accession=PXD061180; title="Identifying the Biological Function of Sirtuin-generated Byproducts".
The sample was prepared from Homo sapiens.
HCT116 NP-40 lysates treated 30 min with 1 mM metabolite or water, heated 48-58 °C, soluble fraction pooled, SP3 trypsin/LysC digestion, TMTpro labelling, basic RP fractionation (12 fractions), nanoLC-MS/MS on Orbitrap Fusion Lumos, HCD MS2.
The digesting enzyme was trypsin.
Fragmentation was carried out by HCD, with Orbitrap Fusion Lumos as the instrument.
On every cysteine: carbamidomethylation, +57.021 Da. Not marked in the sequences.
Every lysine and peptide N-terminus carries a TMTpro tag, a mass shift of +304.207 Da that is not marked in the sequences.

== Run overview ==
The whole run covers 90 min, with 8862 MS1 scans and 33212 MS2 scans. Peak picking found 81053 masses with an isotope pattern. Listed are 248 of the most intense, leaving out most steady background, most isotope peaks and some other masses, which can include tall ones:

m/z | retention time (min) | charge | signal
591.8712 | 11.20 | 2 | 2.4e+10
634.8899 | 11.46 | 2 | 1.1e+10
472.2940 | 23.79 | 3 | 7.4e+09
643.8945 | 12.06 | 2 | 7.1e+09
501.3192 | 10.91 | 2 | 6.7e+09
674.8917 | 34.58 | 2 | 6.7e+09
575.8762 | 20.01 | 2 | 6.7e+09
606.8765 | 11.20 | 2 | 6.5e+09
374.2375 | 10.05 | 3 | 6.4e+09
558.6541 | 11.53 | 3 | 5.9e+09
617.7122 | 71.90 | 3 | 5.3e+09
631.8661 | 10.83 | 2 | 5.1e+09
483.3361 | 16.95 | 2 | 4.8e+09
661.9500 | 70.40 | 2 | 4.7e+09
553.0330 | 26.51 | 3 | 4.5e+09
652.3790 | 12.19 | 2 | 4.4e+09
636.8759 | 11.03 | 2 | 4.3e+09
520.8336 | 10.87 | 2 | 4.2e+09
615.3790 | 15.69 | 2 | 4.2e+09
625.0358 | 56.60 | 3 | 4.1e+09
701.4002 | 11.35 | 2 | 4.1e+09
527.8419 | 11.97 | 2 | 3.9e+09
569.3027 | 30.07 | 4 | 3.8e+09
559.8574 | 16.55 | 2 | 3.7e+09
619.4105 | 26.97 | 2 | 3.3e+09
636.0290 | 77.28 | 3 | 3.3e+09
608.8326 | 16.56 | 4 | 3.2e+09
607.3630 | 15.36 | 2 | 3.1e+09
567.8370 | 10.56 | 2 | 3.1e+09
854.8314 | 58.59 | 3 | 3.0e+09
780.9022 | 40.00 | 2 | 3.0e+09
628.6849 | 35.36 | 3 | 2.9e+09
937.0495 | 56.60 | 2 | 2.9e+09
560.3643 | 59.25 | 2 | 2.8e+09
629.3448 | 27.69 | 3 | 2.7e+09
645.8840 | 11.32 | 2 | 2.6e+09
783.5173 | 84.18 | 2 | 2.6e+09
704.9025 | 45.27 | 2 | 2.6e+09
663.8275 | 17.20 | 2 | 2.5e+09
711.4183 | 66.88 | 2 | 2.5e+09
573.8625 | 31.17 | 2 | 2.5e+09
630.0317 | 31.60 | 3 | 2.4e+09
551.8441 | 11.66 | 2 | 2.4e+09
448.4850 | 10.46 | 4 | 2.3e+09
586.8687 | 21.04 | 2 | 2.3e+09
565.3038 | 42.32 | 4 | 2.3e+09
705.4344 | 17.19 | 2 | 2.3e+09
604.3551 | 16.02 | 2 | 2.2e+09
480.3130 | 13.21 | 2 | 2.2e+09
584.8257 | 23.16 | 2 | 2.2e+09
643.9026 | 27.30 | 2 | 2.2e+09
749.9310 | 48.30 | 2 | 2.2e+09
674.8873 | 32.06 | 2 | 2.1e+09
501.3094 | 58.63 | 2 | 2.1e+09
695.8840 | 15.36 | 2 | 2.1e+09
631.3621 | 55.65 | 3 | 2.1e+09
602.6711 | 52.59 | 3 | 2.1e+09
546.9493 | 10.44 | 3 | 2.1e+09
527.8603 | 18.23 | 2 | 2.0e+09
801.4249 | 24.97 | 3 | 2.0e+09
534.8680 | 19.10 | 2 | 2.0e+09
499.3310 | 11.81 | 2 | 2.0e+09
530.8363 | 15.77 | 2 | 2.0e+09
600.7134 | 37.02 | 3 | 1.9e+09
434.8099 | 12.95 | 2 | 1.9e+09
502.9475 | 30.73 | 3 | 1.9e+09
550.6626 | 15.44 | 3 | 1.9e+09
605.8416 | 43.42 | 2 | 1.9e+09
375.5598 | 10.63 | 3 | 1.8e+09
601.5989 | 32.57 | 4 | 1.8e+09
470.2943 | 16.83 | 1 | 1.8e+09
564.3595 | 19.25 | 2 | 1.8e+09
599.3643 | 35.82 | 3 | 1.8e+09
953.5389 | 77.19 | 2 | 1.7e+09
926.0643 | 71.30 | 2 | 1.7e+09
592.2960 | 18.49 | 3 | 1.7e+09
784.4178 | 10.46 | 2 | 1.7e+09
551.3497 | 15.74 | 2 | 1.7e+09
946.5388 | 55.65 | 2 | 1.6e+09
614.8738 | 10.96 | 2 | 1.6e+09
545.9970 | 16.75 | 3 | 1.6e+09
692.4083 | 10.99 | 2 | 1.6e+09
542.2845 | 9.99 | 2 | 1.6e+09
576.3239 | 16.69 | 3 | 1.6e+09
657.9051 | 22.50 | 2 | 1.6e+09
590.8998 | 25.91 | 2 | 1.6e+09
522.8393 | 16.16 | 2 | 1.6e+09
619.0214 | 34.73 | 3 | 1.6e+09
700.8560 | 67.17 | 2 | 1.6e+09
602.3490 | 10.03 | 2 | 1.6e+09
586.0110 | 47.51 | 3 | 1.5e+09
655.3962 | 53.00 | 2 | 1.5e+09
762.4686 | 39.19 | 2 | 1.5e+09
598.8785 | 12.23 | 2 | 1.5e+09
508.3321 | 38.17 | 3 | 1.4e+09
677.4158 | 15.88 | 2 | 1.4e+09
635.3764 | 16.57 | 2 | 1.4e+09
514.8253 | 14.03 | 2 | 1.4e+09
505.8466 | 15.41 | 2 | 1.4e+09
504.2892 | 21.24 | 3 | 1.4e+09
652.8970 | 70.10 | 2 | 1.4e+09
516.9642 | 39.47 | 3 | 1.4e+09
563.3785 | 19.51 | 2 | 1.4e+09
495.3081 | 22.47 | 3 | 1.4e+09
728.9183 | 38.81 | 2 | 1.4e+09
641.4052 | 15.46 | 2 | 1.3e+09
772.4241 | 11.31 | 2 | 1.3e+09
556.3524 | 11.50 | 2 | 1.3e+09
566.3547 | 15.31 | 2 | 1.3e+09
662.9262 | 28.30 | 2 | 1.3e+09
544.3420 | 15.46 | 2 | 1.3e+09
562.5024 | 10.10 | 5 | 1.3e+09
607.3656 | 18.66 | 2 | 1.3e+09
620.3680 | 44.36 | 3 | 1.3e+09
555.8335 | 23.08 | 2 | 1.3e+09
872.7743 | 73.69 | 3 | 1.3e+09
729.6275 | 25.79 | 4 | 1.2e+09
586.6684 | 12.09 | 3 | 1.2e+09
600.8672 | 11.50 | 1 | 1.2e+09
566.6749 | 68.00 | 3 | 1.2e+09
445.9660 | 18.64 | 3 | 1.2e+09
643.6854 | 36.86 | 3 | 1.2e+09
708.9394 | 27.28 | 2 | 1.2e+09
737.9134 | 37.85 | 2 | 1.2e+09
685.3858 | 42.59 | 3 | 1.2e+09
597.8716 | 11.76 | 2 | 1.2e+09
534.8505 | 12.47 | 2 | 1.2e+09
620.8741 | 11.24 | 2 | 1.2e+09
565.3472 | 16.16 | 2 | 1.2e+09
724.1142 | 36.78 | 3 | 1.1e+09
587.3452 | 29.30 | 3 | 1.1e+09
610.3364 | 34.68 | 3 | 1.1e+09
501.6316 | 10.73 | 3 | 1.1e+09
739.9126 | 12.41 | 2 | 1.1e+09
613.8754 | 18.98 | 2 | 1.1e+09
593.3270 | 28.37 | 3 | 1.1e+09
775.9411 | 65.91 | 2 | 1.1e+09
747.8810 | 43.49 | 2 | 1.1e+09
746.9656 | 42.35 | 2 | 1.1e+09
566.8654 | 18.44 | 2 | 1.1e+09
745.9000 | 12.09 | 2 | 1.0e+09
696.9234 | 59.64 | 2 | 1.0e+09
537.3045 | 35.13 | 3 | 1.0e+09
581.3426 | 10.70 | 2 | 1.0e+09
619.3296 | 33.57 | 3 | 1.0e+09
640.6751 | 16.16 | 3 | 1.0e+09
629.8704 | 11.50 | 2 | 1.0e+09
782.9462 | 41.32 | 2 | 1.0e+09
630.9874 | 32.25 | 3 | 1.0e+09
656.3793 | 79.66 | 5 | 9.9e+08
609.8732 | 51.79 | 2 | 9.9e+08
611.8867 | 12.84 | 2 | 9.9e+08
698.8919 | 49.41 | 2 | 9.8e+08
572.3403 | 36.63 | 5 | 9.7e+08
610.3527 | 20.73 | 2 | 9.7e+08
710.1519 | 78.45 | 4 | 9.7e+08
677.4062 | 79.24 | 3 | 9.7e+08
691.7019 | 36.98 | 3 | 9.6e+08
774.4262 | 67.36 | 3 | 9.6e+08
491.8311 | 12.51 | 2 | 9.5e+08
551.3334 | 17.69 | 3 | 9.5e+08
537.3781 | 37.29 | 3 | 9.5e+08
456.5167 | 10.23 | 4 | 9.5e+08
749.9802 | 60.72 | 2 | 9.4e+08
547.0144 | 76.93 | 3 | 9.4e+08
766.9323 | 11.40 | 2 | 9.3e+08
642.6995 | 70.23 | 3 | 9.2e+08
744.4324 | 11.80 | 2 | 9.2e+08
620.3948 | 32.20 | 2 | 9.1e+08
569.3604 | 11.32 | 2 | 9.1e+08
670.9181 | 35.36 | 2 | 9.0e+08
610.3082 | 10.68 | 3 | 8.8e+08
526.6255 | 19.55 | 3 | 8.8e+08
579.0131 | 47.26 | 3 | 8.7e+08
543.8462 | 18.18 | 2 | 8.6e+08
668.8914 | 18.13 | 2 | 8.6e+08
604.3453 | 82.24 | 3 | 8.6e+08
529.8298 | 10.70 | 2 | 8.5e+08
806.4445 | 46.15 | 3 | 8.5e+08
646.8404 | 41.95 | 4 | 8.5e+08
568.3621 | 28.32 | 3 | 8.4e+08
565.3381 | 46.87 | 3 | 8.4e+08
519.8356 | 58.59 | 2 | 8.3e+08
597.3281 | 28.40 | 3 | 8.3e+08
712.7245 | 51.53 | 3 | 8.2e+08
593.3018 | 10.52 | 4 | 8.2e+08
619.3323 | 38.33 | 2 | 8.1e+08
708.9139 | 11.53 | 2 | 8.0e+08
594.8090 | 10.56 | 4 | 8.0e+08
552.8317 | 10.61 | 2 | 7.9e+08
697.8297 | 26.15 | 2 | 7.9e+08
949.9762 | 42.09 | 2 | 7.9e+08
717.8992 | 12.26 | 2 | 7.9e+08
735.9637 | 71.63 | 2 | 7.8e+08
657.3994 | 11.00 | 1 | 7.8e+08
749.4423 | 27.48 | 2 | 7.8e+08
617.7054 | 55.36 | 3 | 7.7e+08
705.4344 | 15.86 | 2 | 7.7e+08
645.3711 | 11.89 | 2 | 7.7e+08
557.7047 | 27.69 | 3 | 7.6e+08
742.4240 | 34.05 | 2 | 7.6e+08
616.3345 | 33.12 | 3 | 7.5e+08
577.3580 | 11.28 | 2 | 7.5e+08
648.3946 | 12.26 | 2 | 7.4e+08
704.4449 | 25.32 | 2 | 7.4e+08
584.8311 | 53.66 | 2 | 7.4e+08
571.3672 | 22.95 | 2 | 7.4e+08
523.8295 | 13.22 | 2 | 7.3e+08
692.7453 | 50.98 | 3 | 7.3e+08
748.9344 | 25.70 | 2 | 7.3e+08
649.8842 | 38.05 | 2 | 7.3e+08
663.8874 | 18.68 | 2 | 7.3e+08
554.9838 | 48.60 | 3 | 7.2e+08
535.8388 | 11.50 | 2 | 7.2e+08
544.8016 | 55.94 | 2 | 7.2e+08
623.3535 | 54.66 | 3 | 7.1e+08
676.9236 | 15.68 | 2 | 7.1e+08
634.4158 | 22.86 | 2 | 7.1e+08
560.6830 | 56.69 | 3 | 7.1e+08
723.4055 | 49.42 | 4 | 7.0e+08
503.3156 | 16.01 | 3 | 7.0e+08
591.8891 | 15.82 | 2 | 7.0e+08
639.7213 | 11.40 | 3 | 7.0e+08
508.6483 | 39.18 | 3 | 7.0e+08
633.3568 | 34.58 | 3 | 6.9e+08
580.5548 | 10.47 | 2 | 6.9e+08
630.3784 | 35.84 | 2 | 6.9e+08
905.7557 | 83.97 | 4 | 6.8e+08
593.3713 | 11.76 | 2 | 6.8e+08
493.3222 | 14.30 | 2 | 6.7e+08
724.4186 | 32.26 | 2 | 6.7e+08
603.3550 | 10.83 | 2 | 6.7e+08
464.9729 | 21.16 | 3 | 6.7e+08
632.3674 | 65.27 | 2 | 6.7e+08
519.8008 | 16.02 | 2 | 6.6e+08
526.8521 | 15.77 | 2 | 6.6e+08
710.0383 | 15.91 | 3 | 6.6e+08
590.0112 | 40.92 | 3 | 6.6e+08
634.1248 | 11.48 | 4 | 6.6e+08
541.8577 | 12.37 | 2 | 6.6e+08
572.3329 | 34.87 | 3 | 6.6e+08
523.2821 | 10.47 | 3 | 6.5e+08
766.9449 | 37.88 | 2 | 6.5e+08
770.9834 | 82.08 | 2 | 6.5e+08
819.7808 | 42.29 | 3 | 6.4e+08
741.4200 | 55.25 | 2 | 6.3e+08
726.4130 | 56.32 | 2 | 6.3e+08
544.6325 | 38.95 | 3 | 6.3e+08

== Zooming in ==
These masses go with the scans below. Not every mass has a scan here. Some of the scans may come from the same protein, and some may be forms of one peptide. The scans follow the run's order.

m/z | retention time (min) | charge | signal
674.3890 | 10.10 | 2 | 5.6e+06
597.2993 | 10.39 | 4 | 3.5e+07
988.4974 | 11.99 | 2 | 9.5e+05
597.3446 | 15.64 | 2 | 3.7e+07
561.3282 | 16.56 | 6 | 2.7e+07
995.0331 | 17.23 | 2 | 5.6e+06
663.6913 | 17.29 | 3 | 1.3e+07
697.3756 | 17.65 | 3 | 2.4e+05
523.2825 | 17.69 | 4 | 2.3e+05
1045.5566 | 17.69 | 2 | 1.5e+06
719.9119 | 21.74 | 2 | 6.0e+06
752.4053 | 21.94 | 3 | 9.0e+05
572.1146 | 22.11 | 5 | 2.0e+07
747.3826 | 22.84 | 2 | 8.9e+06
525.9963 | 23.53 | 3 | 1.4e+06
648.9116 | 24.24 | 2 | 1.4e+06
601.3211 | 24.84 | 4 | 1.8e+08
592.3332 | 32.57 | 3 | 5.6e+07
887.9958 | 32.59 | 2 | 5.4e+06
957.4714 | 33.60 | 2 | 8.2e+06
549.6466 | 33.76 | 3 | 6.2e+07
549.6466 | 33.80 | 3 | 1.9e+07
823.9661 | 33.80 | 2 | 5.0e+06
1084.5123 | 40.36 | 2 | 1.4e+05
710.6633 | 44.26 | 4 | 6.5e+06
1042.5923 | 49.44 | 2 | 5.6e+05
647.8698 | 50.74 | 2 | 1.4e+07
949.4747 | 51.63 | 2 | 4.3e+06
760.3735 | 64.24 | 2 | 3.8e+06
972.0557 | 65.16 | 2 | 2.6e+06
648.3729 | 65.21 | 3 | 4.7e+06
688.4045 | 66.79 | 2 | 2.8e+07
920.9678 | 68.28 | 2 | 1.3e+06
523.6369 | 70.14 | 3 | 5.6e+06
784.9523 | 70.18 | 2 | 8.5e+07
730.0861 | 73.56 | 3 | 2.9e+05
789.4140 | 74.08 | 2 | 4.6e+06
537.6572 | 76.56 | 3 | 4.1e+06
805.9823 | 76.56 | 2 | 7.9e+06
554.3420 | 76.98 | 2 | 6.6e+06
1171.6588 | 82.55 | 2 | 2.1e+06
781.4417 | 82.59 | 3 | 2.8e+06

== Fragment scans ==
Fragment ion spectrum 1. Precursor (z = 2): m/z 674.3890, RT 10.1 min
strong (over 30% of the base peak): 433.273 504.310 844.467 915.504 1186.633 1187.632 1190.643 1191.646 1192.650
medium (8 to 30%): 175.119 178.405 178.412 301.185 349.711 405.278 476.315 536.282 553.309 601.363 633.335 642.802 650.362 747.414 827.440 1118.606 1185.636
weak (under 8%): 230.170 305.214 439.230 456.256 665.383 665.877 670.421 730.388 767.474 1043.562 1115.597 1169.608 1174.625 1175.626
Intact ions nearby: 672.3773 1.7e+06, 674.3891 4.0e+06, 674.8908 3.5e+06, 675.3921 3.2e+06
Ions assigned: y8 = 844.467 | b2 = 504.310 | b1 = 433.273 | y9 = 915.504 | y7 = 747.414 | y6 = 650.362 | b3 = 601.363 | y6-NH3 = 633.335 | a2 = 476.315 | y5 = 553.309 | a1 = 405.278 | y1 = 175.119 | y5-NH3 = 536.282 | y8-NH3 = 827.440 | y4-NH3 = 439.230 | whole tag = 305.214 | y4 = 456.256 | prec-NH3++ = 665.877 | y7-NH3 = 730.388 | prec-H2O++ = 665.383
Candidate: QAPPPPPPSR (99%)
Source protein: Actin nucleation-promoting factor WASL (WASL, O00401)

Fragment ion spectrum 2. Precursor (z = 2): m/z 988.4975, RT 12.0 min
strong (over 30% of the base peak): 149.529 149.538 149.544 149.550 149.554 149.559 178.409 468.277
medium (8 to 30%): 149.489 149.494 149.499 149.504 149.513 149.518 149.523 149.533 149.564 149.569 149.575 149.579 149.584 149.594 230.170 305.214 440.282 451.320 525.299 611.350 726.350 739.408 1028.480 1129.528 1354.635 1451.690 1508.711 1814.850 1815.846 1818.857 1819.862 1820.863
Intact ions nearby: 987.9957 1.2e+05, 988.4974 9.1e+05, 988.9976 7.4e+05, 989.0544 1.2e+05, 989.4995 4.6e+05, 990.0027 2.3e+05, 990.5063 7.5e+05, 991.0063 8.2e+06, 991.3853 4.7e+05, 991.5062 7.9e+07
Ions assigned: b1 = 468.277 | y10 = 1508.711 | y9 = 1451.690 | b2 = 525.299 | y9++ = 726.350 | y6 = 1129.528 | y8 = 1354.635 | y2 = 611.350 | a1 = 440.282 | whole tag = 305.214 | y1 = 451.320 | y5 = 1028.480 | y3 = 739.408
Candidate: YGPPQTCEQCK (99%)
Source protein: Protein FAM76B (FAM76B, Q5HYJ3)

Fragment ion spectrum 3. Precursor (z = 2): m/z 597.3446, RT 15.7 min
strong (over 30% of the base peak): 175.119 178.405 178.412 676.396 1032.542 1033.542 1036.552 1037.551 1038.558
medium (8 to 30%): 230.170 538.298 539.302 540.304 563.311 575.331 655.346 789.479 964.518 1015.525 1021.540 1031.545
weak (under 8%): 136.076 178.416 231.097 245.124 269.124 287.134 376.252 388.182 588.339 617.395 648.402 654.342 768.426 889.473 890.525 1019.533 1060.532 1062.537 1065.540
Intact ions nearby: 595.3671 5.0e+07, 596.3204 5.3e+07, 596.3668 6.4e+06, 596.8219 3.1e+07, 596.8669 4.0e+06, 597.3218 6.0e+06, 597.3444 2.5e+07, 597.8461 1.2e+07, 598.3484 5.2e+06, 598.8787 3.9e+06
Ions assigned: y1 = 175.119 | b4 = 676.396 | b3 = 563.311 | b5 = 789.479 | prec-H2O++ = 588.339 | y3-NH3 = 388.182 | b6 = 890.525 | a4 = 648.402 | y2-NH3 = 287.134
Candidate: GSNLLTER (99%)
Source protein: Gamma-glutamylcyclotransferase (GGCT, O75223)

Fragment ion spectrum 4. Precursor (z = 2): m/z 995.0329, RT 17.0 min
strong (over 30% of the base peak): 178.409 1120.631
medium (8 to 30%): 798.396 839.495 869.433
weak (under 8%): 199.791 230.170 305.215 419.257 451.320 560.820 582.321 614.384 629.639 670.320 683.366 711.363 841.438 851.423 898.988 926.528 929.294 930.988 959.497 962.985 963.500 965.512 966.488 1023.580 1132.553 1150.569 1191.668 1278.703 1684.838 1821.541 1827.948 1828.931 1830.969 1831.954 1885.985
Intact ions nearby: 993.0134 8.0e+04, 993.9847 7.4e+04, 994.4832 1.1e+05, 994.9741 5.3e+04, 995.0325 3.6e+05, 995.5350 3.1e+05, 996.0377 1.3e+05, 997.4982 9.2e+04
Ions assigned: y7 = 1120.631 | b5 = 869.433 | y4 = 839.495 | b4 = 798.396 | y1 = 451.320 | b3 = 711.363 | y7++ = 560.820 | y6 = 1023.580 | a5 = 841.438 | y8 = 1191.668 | y2 = 614.384 | b1 = 419.257 | y5 = 926.528 | b5-H2O = 851.423 | b8 = 1150.569 | b2 = 582.321 | b6 = 966.488 | int(PPSPQY) = 670.320 | whole tag = 305.215 | y9 = 1278.703 | a3 = 683.366 | b8-H2O = 1132.553
Candidate: NYESAPPSPQYK (99%)
Source protein: Gamma-glutamylcyclotransferase (GGCT, O75223)

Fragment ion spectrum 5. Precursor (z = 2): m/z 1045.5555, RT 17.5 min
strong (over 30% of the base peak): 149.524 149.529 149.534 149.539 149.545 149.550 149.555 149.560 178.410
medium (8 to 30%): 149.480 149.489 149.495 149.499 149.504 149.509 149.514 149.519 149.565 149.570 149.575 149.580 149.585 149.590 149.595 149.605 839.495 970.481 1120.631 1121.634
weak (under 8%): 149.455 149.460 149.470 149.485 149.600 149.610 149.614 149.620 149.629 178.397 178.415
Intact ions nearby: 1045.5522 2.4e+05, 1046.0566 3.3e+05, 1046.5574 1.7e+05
Ions assigned: y7 isotope = 1121.634 | y7 = 1120.631 | b6 = 970.481 | y4 = 839.495
Candidate: TNYESAPPSPQYK (35%)
Source protein: Gamma-glutamylcyclotransferase (GGCT, O75223), if the peptide is right

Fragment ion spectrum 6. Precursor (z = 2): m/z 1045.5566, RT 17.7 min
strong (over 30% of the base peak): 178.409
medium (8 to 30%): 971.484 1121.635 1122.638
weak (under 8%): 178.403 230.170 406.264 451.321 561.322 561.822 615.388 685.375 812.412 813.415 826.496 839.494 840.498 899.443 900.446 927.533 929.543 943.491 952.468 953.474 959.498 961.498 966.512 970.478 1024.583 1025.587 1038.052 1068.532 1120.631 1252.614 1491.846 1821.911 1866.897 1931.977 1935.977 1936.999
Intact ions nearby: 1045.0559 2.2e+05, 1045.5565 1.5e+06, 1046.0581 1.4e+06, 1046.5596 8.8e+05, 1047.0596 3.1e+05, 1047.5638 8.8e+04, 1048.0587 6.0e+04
Against scan 4, this peptide measures about 101.05 Da heavier. Recurring here: scan 4's y1, y4 and y7. Shifted by that mass: scan 4's b3 to 812.412 (b4 here), b4 to 899.443 (b5 here), b5 to 970.478 (b6 here).
Ions assigned: y4 = 839.494 | y7 = 1120.631 | b6 = 970.478 | y1 = 451.321 | b4 = 812.412 | b5 = 899.443 | b1 = 406.264 | b6-H2O = 952.468
Candidate: TNYESAPPSPQYK (90%)
Source protein: Gamma-glutamylcyclotransferase (GGCT, O75223)

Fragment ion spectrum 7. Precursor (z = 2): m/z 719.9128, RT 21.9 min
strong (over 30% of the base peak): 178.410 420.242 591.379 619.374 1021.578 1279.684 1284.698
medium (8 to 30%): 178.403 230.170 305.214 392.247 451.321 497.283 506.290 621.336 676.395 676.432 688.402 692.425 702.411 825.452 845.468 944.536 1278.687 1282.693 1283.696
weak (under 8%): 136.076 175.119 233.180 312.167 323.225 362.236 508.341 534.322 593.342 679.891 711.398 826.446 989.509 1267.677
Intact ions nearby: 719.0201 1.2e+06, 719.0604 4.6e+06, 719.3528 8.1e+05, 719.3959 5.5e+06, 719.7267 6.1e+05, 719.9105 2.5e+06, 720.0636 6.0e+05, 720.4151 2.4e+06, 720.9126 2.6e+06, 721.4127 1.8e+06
Ions assigned: whole tag = 305.214 | y1 = 451.321 | b5 = 825.452 | imm. Y = 136.076 | b4 = 711.398 | b1 = 362.236
Candidate: GFTTNYK (90%)
Source protein: Mitochondrial tRNA methylthiotransferase CDK5RAP1 (CDK5RAP1, Q96SZ6)
Apparently also in the isolation window: DPVSAAVPAPGR/2 at m/z 720.91, with y1 = 175.119 | y5 = 497.283 | b6 = 845.468 | b7 = 944.536 | y11 = 1021.578

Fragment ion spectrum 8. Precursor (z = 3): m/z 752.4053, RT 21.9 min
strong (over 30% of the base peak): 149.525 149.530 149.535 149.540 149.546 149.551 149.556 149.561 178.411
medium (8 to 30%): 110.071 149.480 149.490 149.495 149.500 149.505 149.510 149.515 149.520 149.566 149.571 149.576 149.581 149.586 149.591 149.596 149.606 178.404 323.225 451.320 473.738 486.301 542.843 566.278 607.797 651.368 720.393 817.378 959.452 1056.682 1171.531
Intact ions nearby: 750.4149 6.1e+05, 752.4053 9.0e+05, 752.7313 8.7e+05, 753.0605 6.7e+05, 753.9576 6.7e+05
Ions assigned: y13 = 1171.531 | b6++ = 486.301 | b7++ = 542.843 | y11 = 959.452 | y9 = 817.378
Candidate: RPQTLAIPDAAGGGGPETSR (60%)
Source protein: Proton-associated sugar transporter A (SLC45A1, Q9Y2W3), if the peptide is right

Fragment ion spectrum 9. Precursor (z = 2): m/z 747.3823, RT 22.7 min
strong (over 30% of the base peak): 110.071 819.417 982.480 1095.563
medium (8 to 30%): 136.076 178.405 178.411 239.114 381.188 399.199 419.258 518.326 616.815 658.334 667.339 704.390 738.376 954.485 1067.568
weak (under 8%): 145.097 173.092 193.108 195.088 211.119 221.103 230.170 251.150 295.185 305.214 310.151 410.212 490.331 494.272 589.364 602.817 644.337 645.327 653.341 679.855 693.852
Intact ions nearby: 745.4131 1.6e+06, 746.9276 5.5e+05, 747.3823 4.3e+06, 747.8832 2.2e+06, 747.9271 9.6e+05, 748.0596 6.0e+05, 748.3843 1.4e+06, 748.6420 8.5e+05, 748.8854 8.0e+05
Ions assigned: b6 = 982.480 | b7 = 1095.563 | b5 = 819.417 | imm. H = 110.071 | y4-H2O = 381.188 | int(HT) = 239.114 | b8++ = 616.815 | imm. Y = 136.076 | y4 = 399.199 | b4 = 704.390 | b9-H2O++ = 658.334 | b2 = 518.326 | a7 = 1067.568 | a6 = 954.485 | b9++ = 667.339 | prec-H2O++ = 738.376 | b1 = 419.258 | b3 = 589.364 | int(HT-H2O) = 221.103 | int(IH) = 251.150 | b10-H2O++ = 693.852 | int(TA) = 173.092 | int(HTA) = 310.151 | int(TA-CO) = 145.097 | whole tag = 305.214 | int(HT-CO) = 211.119 | a2 = 490.331 | y5-H2O = 494.272
Candidate: NVADDYIHTAA (99%)
Source protein: Sorting nexin-5 (SNX5, Q9Y5X3)

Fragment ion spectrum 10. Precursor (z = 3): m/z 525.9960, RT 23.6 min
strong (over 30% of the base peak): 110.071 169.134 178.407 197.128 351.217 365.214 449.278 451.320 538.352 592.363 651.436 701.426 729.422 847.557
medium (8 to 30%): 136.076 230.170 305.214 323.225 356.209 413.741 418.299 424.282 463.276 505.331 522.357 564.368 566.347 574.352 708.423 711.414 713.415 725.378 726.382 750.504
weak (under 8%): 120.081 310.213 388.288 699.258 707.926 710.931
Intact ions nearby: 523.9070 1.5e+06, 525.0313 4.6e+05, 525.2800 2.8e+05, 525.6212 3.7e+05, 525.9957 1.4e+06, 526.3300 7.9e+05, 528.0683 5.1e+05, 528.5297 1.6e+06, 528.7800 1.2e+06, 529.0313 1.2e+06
Ions assigned: y3 = 651.436 | y2 = 538.352 | imm. H = 110.071 | b3 = 592.363 | int(PV-CO) = 169.134 | b4 = 729.422 | b4++ = 365.214 | y1 = 451.320 | a4 = 701.426 | y5 = 847.557 | int(PV) = 197.128 | y4 = 750.504 | b3-H2O = 574.352 | b6++ = 463.276 | b2 = 505.331 | whole tag = 305.214 | b1 = 418.299 | b4-H2O = 711.414 | b4-H2O++ = 356.209 | y5++ = 424.282 | b5++ = 413.741 | a3 = 564.368 | int(PVL) = 310.213
Candidate: LSSHPVLSK (99%)
Source protein: Sorting nexin-5 (SNX5, Q9Y5X3)

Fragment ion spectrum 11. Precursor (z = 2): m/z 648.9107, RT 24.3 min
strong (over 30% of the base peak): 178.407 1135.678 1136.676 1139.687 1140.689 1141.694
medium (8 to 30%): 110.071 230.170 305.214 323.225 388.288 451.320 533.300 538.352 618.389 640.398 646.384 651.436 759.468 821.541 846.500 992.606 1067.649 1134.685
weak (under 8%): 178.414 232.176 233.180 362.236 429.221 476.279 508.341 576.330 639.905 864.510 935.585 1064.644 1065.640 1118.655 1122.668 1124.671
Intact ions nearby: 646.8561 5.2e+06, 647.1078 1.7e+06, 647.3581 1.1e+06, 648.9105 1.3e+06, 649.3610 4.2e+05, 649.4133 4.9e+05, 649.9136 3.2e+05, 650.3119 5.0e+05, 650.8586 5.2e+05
Ions assigned: y3 = 651.436 | b4 = 646.384 | y2 = 538.352 | b5 = 759.468 | y1 = 451.320 | whole tag = 305.214 | prec-NH3++ = 640.398 | a4 = 618.389 | b6 = 846.500 | b3 = 533.300 | y5 = 821.541 | y6 = 935.585 | b1 = 362.236 | b2 = 476.279 | prec-H2O++ = 639.905
Candidate: GNGILSK (50%); GNGLISK (50%)
Source protein: Probable JmjC domain-containing histone demethylation protein 2C (JMJD1C, Q15652) (or a close relative)

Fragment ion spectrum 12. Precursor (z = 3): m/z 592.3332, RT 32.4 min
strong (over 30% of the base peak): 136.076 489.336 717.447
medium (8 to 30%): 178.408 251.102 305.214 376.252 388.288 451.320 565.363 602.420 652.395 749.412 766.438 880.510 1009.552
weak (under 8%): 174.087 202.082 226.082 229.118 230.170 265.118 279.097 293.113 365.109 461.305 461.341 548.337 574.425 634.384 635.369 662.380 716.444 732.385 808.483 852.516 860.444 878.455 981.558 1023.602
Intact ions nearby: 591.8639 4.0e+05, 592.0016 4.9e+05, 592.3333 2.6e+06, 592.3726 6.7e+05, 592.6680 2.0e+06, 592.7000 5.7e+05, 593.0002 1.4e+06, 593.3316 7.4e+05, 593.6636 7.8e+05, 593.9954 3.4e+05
Ions assigned: b4 = 717.447 | imm. Y = 136.076 | b2 = 489.336 | y1 = 451.320 | b3 = 602.420 | y2 = 565.363 | b5 = 880.510 | b1 = 376.252 | y3 = 652.395 | whole tag = 305.214 | b6 = 1009.552 | y4 = 766.438 | int(DY-CO) = 251.102 | y4-NH3 = 749.412 | int(YE) = 293.113 | a5 = 852.516 | y2-NH3 = 548.337 | int(NS) = 202.082 | y5-NH3 = 878.455 | int(ID) = 229.118 | int(DY) = 279.097 | a6 = 981.558 | int(YE-CO) = 265.118 | y3-NH3 = 635.369 | a3 = 574.425 | int(NS-CO) = 174.087 | a2 = 461.341 | y3-H2O = 634.384
Candidate: ALIDYENSNK (99%)
Source protein: Sorting nexin-5 (SNX5, Q9Y5X3)

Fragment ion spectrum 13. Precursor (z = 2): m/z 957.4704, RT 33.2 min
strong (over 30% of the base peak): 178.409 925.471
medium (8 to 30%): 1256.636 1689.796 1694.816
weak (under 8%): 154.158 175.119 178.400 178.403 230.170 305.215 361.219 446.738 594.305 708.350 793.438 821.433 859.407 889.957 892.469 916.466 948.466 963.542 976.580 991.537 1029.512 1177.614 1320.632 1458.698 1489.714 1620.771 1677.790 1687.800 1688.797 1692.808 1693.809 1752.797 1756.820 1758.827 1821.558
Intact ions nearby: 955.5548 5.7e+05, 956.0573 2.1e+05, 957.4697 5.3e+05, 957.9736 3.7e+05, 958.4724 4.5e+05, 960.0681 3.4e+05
Ions assigned: prec-CH4SO++ = 925.471 | y12-CH4SO = 1256.636 | y3 = 361.219 | b3 = 594.305 | b8 = 991.537 | b7 = 892.469 | y14-CH4SO = 1458.698 | y12 = 1320.632 | b12-CH4SO = 1489.714 | y1 = 175.119 | y9-CH4SO = 1029.512 | a8 = 963.542 | b6 = 821.433 | a6 = 793.438 | b5 = 708.350 | prec-H2O++ = 948.466 | b9 = 1177.614 | whole tag = 305.215 | y7-CH4SO = 859.407
Candidate: SSDGGIAVWNM(ox)DVSR (90%)
Source protein: WD repeat and FYVE domain-containing protein 1 (WDFY1, Q8IWB7)

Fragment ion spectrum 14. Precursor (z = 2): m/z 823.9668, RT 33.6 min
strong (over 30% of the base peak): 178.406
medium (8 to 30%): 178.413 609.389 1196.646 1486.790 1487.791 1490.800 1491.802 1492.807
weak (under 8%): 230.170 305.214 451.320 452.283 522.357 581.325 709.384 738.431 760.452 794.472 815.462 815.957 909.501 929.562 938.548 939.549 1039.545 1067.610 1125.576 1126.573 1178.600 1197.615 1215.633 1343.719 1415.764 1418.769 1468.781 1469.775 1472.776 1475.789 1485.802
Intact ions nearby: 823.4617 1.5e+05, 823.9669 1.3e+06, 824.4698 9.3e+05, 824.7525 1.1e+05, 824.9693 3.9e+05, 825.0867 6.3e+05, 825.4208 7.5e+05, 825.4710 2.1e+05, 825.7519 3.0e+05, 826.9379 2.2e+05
Ions assigned: y3 = 609.389 | b3 = 709.384 | y1 = 451.320 | b1 = 452.283 | b2 = 581.325 | b5 = 909.501 | whole tag = 305.214 | b7 isotope = 1126.573 | y6 = 938.548 | b7 = 1125.576 | y4 = 738.431 | y2 = 522.357 | b8-H2O = 1178.600
Candidate: FEQLSESAK (99%)
Source protein: Sorting nexin-5 (SNX5, Q9Y5X3)

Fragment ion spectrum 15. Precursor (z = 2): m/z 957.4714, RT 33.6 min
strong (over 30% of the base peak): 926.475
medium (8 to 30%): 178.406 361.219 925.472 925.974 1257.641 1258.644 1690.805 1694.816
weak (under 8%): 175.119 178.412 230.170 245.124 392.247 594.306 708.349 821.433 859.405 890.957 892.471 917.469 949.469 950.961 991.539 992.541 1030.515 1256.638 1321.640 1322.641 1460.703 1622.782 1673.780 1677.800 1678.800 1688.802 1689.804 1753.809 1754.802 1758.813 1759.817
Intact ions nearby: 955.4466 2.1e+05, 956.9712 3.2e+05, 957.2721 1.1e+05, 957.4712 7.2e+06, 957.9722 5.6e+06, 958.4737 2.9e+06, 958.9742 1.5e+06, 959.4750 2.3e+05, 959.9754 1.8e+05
Same precursor as scan 13 and at about the same time. Recurring here: scan 13's b3, b5, b6, b7, b8, y1 and y3.
Ions assigned: prec-CH4SO++ isotope = 925.974 | prec-CH4SO++ = 925.472 | y3 = 361.219 | b3 = 594.306 | y12-CH4SO = 1256.638 | b8 isotope = 992.541 | b8 = 991.539 | b7 = 892.471 | y1 = 175.119 | b6 = 821.433 | b1 = 392.247 | y7-CH4SO = 859.405 | b5 = 708.349 | y2-NH3 = 245.124
Candidate: SSDGGIAVWNM(ox)DVSR (80%); SSDGGIAVW(ox)NMDVSR (10%)
Source protein: WD repeat and FYVE domain-containing protein 1 (WDFY1, Q8IWB7)

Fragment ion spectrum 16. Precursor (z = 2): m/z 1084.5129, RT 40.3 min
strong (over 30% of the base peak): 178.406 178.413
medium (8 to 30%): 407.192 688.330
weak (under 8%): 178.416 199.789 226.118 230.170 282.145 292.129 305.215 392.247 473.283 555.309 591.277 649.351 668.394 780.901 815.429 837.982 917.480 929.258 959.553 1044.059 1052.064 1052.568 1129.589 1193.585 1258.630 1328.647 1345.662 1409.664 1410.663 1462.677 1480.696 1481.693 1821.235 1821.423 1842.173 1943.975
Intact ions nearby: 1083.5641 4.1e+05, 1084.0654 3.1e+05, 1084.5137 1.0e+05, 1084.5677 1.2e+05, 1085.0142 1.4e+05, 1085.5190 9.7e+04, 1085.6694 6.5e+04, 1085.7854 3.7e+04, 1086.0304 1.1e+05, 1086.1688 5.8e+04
Ions assigned: y6 = 688.330 | y3 = 407.192 | b3 = 668.394 | int(PPS) = 282.145 | b9 isotope = 1410.663 | y5 = 591.277 | b9-CH4SO = 1345.662 | b9 = 1409.664 | b7-CH4SO = 1129.589 | b8-CH4SO = 1258.630 | b1 = 392.247 | b10 isotope = 1481.693 | b4 = 815.429 | b10-H2O = 1462.677 | b2 = 555.309 | b10 = 1480.696 | whole tag = 305.215 | b7 = 1193.585 | y2-H2O = 292.129
Candidate: SYLM(ox)TNYESAPPSPQY (99%)
Source protein: Gamma-glutamylcyclotransferase (GGCT, O75223)

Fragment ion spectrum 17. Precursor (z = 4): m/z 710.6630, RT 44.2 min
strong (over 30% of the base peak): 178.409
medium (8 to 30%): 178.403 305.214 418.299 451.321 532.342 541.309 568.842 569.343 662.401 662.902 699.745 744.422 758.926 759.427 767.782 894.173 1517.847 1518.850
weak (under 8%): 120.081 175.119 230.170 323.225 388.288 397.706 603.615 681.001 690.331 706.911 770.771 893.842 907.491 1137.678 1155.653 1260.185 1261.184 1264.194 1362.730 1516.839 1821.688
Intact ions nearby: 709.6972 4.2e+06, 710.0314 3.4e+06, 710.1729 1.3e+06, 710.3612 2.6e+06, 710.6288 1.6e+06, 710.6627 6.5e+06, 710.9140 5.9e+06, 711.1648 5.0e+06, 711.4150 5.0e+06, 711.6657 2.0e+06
Ions assigned: b2 = 532.342 | y5 = 541.309 | b4 = 744.422 | b6++ = 662.401 | b1 = 418.299 | y11++ = 758.926 | whole tag = 305.214 | y7++ = 568.842 | y1 = 175.119 | imm. F = 120.081 | y11 = 1516.839
Candidate: LNPDFKPPADYKPPATR (90%)
Source protein: Splicing factor 1 (SF1, Q15637)

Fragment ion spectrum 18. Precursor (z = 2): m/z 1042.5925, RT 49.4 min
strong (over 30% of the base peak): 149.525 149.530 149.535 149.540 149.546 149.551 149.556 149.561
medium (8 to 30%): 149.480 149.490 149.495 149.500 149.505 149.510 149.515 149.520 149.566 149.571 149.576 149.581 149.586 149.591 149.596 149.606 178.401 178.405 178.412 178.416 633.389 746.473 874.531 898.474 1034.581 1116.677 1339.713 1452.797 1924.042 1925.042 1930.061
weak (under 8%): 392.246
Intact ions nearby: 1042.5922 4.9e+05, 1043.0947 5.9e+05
Ions assigned: y9 = 898.474 | b4 = 746.473 | b5 = 874.531 | b3 = 633.389 | b1 = 392.246
Candidate: SLQLQLQAPSGNTVPAR (90%)
Source protein: AP-1 complex subunit gamma-like 2 (AP1G2, O75843)

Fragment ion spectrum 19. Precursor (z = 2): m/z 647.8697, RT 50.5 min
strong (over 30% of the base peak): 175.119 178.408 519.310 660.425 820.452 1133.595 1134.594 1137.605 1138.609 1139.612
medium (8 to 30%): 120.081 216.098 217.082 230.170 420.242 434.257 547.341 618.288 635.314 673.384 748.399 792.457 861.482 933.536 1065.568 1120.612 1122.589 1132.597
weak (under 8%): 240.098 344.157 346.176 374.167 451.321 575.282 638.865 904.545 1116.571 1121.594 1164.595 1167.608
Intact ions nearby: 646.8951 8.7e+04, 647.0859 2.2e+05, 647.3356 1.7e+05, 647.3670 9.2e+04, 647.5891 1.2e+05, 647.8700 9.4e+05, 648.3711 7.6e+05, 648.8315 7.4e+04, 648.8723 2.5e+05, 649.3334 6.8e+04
Ions assigned: y1 = 175.119 | b3 = 660.425 | b2 = 547.341 | y7 = 861.482 | b1 = 434.257 | y5 = 635.314 | y5-NH3 = 618.288 | imm. F = 120.081 | b7 = 1120.612 | y6 = 748.399 | b5 = 904.545 | prec-H2O++ = 638.865 | y3-NH3 = 374.167 | int(PFT) = 346.176
Candidate: EILPFTDR (99%)
Source protein: General transcription factor 3C polypeptide 4 (GTF3C4, Q9UKN8)

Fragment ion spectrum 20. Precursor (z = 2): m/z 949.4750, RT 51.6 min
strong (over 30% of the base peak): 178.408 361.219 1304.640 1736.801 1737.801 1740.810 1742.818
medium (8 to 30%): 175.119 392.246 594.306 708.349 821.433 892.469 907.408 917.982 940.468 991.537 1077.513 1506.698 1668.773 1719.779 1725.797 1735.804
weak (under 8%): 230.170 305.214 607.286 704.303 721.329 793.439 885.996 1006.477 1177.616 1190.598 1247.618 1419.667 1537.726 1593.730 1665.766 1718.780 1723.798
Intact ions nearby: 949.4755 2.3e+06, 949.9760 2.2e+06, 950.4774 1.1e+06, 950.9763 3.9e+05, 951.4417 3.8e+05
Relative to scan 13, this peptide measures about 15.99 Da lighter. The peaks in common include that scan's b3, b5, b6, b7, b8, b9, y1 and y3. Moved by the same mass: scan 13's y12 to 1304.640.
Ions assigned: y12 = 1304.640 | y3 = 361.219 | b8 = 991.537 | b3 = 594.306 | b7 = 892.469 | b6 = 821.433 | y7 = 907.408 | y9 = 1077.513 | y14 = 1506.698 | prec-H2O++ = 940.468 | y1 = 175.119 | b5 = 708.349 | b1 = 392.246 | b12 = 1537.726 | y8 = 1006.477 | y13 = 1419.667 | y6 = 721.329 | b9 = 1177.616 | y11 = 1247.618 | a6 = 793.439 | y5 = 607.286 | y10 = 1190.598 | whole tag = 305.214 | y6-NH3 = 704.303
Candidate: SSDGGIAVWNMDVSR (99%)
Source protein: WD repeat and FYVE domain-containing protein 1 (WDFY1, Q8IWB7)

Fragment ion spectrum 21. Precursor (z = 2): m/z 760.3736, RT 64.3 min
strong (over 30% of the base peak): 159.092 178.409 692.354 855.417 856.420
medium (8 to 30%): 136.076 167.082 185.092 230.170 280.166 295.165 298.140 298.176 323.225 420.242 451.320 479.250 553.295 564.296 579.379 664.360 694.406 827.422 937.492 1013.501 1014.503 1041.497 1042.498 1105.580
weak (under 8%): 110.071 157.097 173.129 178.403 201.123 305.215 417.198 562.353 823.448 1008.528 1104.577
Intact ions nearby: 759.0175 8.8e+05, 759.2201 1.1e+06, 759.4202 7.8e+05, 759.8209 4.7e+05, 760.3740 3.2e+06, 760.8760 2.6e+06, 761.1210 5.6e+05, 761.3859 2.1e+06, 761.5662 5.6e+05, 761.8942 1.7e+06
Ions assigned: b5 isotope = 856.420 | b5 = 855.417 | b4 = 692.354 | imm. W = 159.092 | imm. Y = 136.076 | a5 = 827.422 | int(PSI-H2O) = 280.166 | b6 = 1041.497 | y4 = 479.250 | a6 = 1013.501 | y2 = 295.165 | b1 = 420.242 | int(PSI) = 298.176 | b3 = 564.296 | a4 = 664.360 | whole tag = 305.215
Candidate: DSGQYWPSIY (99%)
Source protein: WD repeat and FYVE domain-containing protein 1 (WDFY1, Q8IWB7)

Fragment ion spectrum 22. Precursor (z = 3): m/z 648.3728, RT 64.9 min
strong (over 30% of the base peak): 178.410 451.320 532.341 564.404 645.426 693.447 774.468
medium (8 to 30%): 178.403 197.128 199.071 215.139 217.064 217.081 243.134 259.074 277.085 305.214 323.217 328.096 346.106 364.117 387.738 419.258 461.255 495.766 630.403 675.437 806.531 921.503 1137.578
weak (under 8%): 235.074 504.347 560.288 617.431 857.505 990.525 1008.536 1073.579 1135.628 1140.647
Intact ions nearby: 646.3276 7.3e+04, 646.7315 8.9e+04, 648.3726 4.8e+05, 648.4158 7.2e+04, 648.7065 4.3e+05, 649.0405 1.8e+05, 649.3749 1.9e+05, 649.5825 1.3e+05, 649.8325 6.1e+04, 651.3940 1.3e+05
Ions assigned: b3 = 645.426 | y1 = 451.320 | y2 = 564.404 | b4 = 774.468 | b2 = 532.341 | y3 = 693.447 | y4 = 806.531 | b5 = 921.503 | int(EM(ox)) = 277.085 | int(EM(ox)S-H2O) = 346.106 | b7 = 1137.578 | b1 = 419.258 | int(IE) = 243.134 | int(M(ox)S-H2O) = 217.064 | whole tag = 305.214 | int(EM(ox)-H2O) = 259.074 | int(IE-CO) = 215.139 | int(SE-H2O) = 199.071 | y3-H2O = 675.437 | int(SE) = 217.081 | int(EM(ox)S) = 364.117 | b6 = 1008.536 | b6-H2O = 990.525 | a3 = 617.431 | a2 = 504.347 | b5-CH4SO = 857.505 | int(M(ox)S) = 235.074 | b7-CH4SO = 1073.579
Candidate: NLIEM(ox)SELEIK (99%)
Source protein: Sorting nexin-5 (SNX5, Q9Y5X3)

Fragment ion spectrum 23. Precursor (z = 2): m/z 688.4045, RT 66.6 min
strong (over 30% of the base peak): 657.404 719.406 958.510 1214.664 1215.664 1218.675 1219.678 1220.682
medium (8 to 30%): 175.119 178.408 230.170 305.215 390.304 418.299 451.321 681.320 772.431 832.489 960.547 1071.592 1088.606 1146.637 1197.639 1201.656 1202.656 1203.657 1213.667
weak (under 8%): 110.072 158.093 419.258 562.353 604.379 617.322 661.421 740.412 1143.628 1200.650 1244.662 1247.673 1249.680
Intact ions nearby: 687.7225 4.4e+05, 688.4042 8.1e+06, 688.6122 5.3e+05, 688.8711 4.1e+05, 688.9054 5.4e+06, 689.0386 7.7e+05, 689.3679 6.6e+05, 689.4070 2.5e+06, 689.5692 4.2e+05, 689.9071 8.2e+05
Ions assigned: y5 = 657.404 | b3 = 719.406 | y7 = 958.510 | b1 = 418.299 | y1 = 175.119 | b5 = 960.547 | b4 = 832.489 | whole tag = 305.215 | a1 = 390.304 | y6 = 772.431 | b6 = 1088.606 | b2 = 604.379 | y1-NH3 = 158.093
Candidate: LWDLQQLR (99%)
Source protein: Interferon-induced 35 kDa protein (IFI35, P80217)

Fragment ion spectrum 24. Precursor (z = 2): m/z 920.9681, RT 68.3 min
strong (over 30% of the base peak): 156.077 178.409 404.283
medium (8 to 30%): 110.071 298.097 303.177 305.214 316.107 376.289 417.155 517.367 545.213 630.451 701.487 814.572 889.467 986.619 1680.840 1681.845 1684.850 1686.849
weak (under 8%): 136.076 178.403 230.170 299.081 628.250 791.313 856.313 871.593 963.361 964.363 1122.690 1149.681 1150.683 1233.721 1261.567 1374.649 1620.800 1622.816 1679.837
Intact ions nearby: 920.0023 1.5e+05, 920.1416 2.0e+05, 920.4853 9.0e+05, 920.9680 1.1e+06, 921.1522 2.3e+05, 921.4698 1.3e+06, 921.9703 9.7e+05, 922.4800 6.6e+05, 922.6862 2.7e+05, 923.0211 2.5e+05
Ions assigned: y1 = 156.077 | b1 = 404.283 | b4 = 701.487 | b2 = 517.367 | b7 = 986.619 | y2 = 316.107 | b3 = 630.451 | y3 = 417.155 | imm. H = 110.071 | b5 = 814.572 | y5 = 545.213 | a1 = 376.289 | y2-H2O = 298.097 | whole tag = 305.214 | imm. Y = 136.076 | b8 isotope = 1150.683 | b6 = 871.593 | b8 = 1149.681 | y7-CH4SO = 791.313 | y6-CH4SO = 628.250 | y9-CH4SO isotope = 964.363 | y9-CH4SO = 963.361
Candidate: VILALGDYM(ox)GATCH (99%)
Source protein: Eukaryotic initiation factor 4A-II (EIF4A2, Q14240)

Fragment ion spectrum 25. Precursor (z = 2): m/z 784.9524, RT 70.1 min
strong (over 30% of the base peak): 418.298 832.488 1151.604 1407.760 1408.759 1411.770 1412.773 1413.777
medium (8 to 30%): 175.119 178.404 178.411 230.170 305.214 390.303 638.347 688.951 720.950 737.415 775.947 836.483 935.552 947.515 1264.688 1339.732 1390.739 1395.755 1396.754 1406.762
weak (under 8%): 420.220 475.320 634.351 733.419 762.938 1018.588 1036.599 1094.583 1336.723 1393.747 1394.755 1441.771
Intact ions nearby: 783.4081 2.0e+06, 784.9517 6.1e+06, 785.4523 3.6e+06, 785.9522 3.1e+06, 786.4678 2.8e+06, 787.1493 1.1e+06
Ions assigned: y11 = 1151.604 | y8 = 832.488 | b1 = 418.298 | b4 = 737.415 | b5 = 836.483 | a1 = 390.303 | whole tag = 305.214 | b6 = 935.552 | y1 = 175.119 | prec-H2O++ = 775.947 | y9 = 947.515 | b7 = 1036.599 | y10 = 1094.583 | y6 = 634.351 | b2 = 475.320 | b7-H2O = 1018.588 | y4 = 420.220 | y7 = 733.419
Candidate: IGFDVVTLSGTR (99%)
Source protein: Cancer-related nucleoside-triphosphatase (NTPCR, Q9BSD7)

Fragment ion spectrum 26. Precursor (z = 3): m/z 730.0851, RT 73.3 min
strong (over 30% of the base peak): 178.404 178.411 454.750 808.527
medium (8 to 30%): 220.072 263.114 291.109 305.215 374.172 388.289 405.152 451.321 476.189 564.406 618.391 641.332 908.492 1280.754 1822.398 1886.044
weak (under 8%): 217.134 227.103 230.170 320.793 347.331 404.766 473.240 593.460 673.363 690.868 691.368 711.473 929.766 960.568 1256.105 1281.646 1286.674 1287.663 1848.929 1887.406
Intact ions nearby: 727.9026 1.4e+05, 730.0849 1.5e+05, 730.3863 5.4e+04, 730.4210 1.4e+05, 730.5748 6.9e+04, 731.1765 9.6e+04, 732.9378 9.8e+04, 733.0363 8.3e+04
Ions assigned: no ion series assigned
Candidate: not identified

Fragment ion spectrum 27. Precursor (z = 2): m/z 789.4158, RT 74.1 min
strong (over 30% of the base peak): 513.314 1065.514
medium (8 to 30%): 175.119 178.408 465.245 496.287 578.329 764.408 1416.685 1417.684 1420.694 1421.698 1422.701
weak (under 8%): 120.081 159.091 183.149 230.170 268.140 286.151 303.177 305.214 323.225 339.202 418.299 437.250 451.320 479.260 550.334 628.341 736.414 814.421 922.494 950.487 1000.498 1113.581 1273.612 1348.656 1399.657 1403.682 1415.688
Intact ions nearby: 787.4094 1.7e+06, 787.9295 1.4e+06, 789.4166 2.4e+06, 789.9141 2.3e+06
Ions assigned: y4 = 513.314 | b5 = 1065.514 | b3 = 764.408 | b1 = 465.245 | b2 = 578.329 | y1 = 175.119 | y4-NH3 = 496.287 | y2-NH3 = 286.151 | y7 = 1000.498 | y8 = 1113.581 | b4 = 950.487 | a3 = 736.414 | y6 = 814.421 | int(PIQ) = 339.202 | whole tag = 305.214 | a2 = 550.334 | imm. W = 159.091 | a1 = 437.250 | y2 = 303.177 | y5 = 628.341 | a4 = 922.494
Candidate: CLWWDPIQR (99%)
Source protein: WD repeat and FYVE domain-containing protein 1 (WDFY1, Q8IWB7)

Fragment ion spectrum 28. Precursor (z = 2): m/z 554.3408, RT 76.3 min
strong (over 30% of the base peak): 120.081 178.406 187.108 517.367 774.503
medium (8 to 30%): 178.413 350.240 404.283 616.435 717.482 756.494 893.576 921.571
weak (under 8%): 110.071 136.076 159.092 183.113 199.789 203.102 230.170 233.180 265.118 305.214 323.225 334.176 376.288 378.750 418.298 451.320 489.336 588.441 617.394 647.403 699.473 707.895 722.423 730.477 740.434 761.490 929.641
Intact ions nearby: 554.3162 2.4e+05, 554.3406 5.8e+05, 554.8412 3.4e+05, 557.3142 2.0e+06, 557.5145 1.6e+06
Ions assigned: y2 = 187.108 | b5 = 774.503 | imm. F = 120.081 | b2 = 517.367 | b1 = 404.283 | b3 = 616.435 | a6 = 893.576 | b4 = 717.482 | b5-H2O = 756.494 | b6 = 921.571 | whole tag = 305.214 | a1 = 376.288 | b4-H2O = 699.473 | a3 = 588.441 | y3 = 334.176
Candidate: VLVTGFPA (99%)
Source protein: Interferon-induced 35 kDa protein (IFI35, P80217)

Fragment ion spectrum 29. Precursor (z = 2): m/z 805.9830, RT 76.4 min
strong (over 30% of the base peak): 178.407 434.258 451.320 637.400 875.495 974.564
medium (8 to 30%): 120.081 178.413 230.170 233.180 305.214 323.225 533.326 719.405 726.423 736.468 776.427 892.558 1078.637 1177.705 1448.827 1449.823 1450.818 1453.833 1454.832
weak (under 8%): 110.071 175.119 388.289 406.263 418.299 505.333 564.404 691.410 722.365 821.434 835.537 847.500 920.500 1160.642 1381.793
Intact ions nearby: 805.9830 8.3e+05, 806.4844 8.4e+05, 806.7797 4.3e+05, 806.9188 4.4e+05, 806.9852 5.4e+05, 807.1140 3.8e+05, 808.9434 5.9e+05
Ions assigned: y1 = 451.320 | b5 = 875.495 | b6 = 974.564 | y2 = 637.400 | b1 = 434.258 | b2 = 533.326 | y3 = 736.468 | y5 = 892.558 | b4 = 776.427 | y6 = 1078.637 | b3 = 719.405 | whole tag = 305.214 | y7 = 1177.705 | b7 = 1160.642 | a5 = 847.500 | y4 = 835.537 | a3 = 691.410 | a1 = 406.263 | a2 = 505.333
Candidate: EVWGVVWK (99%)
Source protein: Gamma-glutamylcyclotransferase (GGCT, O75223)

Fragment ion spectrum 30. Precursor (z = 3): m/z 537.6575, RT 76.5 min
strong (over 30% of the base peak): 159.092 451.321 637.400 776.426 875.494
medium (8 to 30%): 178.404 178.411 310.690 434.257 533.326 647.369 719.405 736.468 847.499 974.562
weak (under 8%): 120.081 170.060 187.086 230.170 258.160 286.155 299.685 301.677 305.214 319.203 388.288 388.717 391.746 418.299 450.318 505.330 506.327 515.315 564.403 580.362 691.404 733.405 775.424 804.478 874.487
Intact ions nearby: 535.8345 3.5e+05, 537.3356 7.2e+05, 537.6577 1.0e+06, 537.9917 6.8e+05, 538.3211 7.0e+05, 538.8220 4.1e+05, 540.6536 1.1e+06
Same neutral mass as scan 29, at another charge and at about the same time. The peaks in common include that scan's b2, b3, b4, b5, b6, y1, y2 and y3.
Ions assigned: b4 = 776.426 | y2 = 637.400 | y1 = 451.321 | b5 = 875.494 | imm. W = 159.092 | b2 = 533.326 | y2-NH3++ = 310.690 | b1 = 434.257 | y3 = 736.468 | b3 = 719.405 | a5 = 847.499 | b6 = 974.562 | whole tag = 305.214 | y2++ = 319.203 | a3 = 691.404 | int(VW-CO) = 258.160 | a2 = 505.330 | int(VW) = 286.155 | b2-H2O = 515.315
Candidate: EVWGVVWK (99%)
Source protein: Gamma-glutamylcyclotransferase (GGCT, O75223)

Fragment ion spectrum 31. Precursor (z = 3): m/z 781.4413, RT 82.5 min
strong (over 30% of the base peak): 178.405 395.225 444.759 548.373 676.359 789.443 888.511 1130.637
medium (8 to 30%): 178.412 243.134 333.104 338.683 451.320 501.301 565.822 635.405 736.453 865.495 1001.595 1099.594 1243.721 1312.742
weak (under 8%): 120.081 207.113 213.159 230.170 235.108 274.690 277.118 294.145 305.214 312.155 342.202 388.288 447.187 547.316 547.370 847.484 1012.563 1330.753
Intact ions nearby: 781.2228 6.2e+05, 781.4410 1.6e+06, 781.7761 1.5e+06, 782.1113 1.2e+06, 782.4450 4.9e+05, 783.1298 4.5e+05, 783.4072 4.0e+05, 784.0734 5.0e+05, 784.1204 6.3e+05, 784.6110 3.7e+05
Ions assigned: y2 = 548.373 | b5 = 888.511 | b4 = 789.443 | b7 = 1130.637 | b3 = 676.359 | b6 = 1001.595 | y4 = 736.453 | y3 = 635.405 | y1 = 451.320 | int(EI) = 243.134 | y5 = 865.495 | b8 = 1243.721 | b9-H2O = 1312.742 | y7 = 1099.594 | imm. F = 120.081 | int(SF-CO) = 207.113 | y6 = 1012.563 | int(EIV) = 342.202 | y2++ = 274.690 | int(FE) = 277.118 | b2 = 547.316 | int(IV) = 213.159 | int(SF) = 235.108 | b9 = 1330.753 | y5-H2O = 847.484 | whole tag = 305.214
Candidate: NQEIVIEISFETSPK (99%)
Source protein: Leukotriene A-4 hydrolase (LTA4H, P09960)

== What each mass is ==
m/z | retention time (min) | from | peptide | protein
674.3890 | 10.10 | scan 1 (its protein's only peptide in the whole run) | QAPPPPPPSR | WASL (rests on one peptide)
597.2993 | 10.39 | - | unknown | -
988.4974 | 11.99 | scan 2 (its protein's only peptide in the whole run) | YGPPQTCEQCK | FAM76B (rests on one peptide)
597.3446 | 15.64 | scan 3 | GSNLLTER | GGCT
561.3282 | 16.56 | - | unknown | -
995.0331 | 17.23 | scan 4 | NYESAPPSPQYK | GGCT
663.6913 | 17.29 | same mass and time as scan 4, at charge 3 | NYESAPPSPQYK | GGCT
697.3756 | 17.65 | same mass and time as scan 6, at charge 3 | TNYESAPPSPQYK | GGCT
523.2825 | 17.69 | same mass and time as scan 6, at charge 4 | TNYESAPPSPQYK | GGCT
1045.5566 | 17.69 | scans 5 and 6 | TNYESAPPSPQYK | GGCT
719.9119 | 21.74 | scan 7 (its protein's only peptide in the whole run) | GFTTNYK | CDK5RAP1 (rests on one peptide)
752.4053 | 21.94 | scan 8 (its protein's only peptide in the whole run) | RPQTLAIPDAAGGGGPETSR (uncertain) | SLC45A1, if the peptide is right (rests on one peptide)
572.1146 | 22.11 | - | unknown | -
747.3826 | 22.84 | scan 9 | NVADDYIHTAA | SNX5
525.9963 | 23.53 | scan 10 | LSSHPVLSK | SNX5
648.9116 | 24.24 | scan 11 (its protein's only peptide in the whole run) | GNGILSK (I or L uncertain) | JMJD1C (or a close relative) (rests on one peptide)
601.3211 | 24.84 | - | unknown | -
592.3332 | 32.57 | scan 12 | ALIDYENSNK | SNX5
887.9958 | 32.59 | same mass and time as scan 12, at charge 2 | ALIDYENSNK | SNX5
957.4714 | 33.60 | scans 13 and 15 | SSDGGIAVWNM(ox)DVSR | WDFY1
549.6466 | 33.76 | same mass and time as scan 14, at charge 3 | FEQLSESAK | SNX5
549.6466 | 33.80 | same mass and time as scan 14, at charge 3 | FEQLSESAK | SNX5
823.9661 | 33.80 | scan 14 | FEQLSESAK | SNX5
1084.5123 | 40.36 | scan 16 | SYLM(ox)TNYESAPPSPQY | GGCT
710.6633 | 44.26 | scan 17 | LNPDFKPPADYKPPATR | SF1
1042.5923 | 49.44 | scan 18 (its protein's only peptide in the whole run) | SLQLQLQAPSGNTVPAR | AP1G2 (rests on one peptide)
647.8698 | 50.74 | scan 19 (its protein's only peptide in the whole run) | EILPFTDR | GTF3C4 (rests on one peptide)
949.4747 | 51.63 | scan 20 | SSDGGIAVWNMDVSR | WDFY1
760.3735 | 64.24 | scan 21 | DSGQYWPSIY | WDFY1
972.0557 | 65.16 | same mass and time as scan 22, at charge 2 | NLIEM(ox)SELEIK | SNX5
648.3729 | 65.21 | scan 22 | NLIEM(ox)SELEIK | SNX5
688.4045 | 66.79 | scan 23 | LWDLQQLR | IFI35
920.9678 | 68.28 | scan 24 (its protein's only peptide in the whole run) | VILALGDYM(ox)GATCH | EIF4A2 (rests on one peptide)
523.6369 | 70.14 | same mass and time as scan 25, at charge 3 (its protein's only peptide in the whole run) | IGFDVVTLSGTR | NTPCR (rests on one peptide)
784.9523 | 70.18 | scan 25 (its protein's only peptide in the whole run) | IGFDVVTLSGTR | NTPCR (rests on one peptide)
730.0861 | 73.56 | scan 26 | unknown | -
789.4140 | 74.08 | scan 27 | CLWWDPIQR | WDFY1
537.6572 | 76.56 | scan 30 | EVWGVVWK | GGCT
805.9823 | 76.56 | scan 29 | EVWGVVWK | GGCT
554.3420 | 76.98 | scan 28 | VLVTGFPA | IFI35
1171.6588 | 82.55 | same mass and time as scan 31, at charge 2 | NQEIVIEISFETSPK | LTA4H
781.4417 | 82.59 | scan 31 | NQEIVIEISFETSPK | LTA4H

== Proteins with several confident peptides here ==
- Scans 3, 4, 6, 16, 29 and 30: 5 peptides of Gamma-glutamylcyclotransferase (GGCT, O75223). These scans cover residues 23-30, 78-85 and 124-140 of its 188 residues. Scan 5 may belong here too.
- Scans 9, 10, 12, 14 and 22: 5 peptides of Sorting nexin-5 (SNX5, Q9Y5X3). These scans cover residues 150-158, 239-249, 315-324, 350-358 and 375-385 of its 404 residues.
- Scans 13, 15, 20, 21 and 27: 3 peptides of WD repeat and FYVE domain-containing protein 1 (WDFY1, Q8IWB7). These scans cover residues 55-64, 204-212 and 261-275 of its 410 residues.
- Scans 23 and 28: 2 peptides of Interferon-induced 35 kDa protein (IFI35, P80217). These scans cover residues 23-30 and 135-142 of its 286 residues.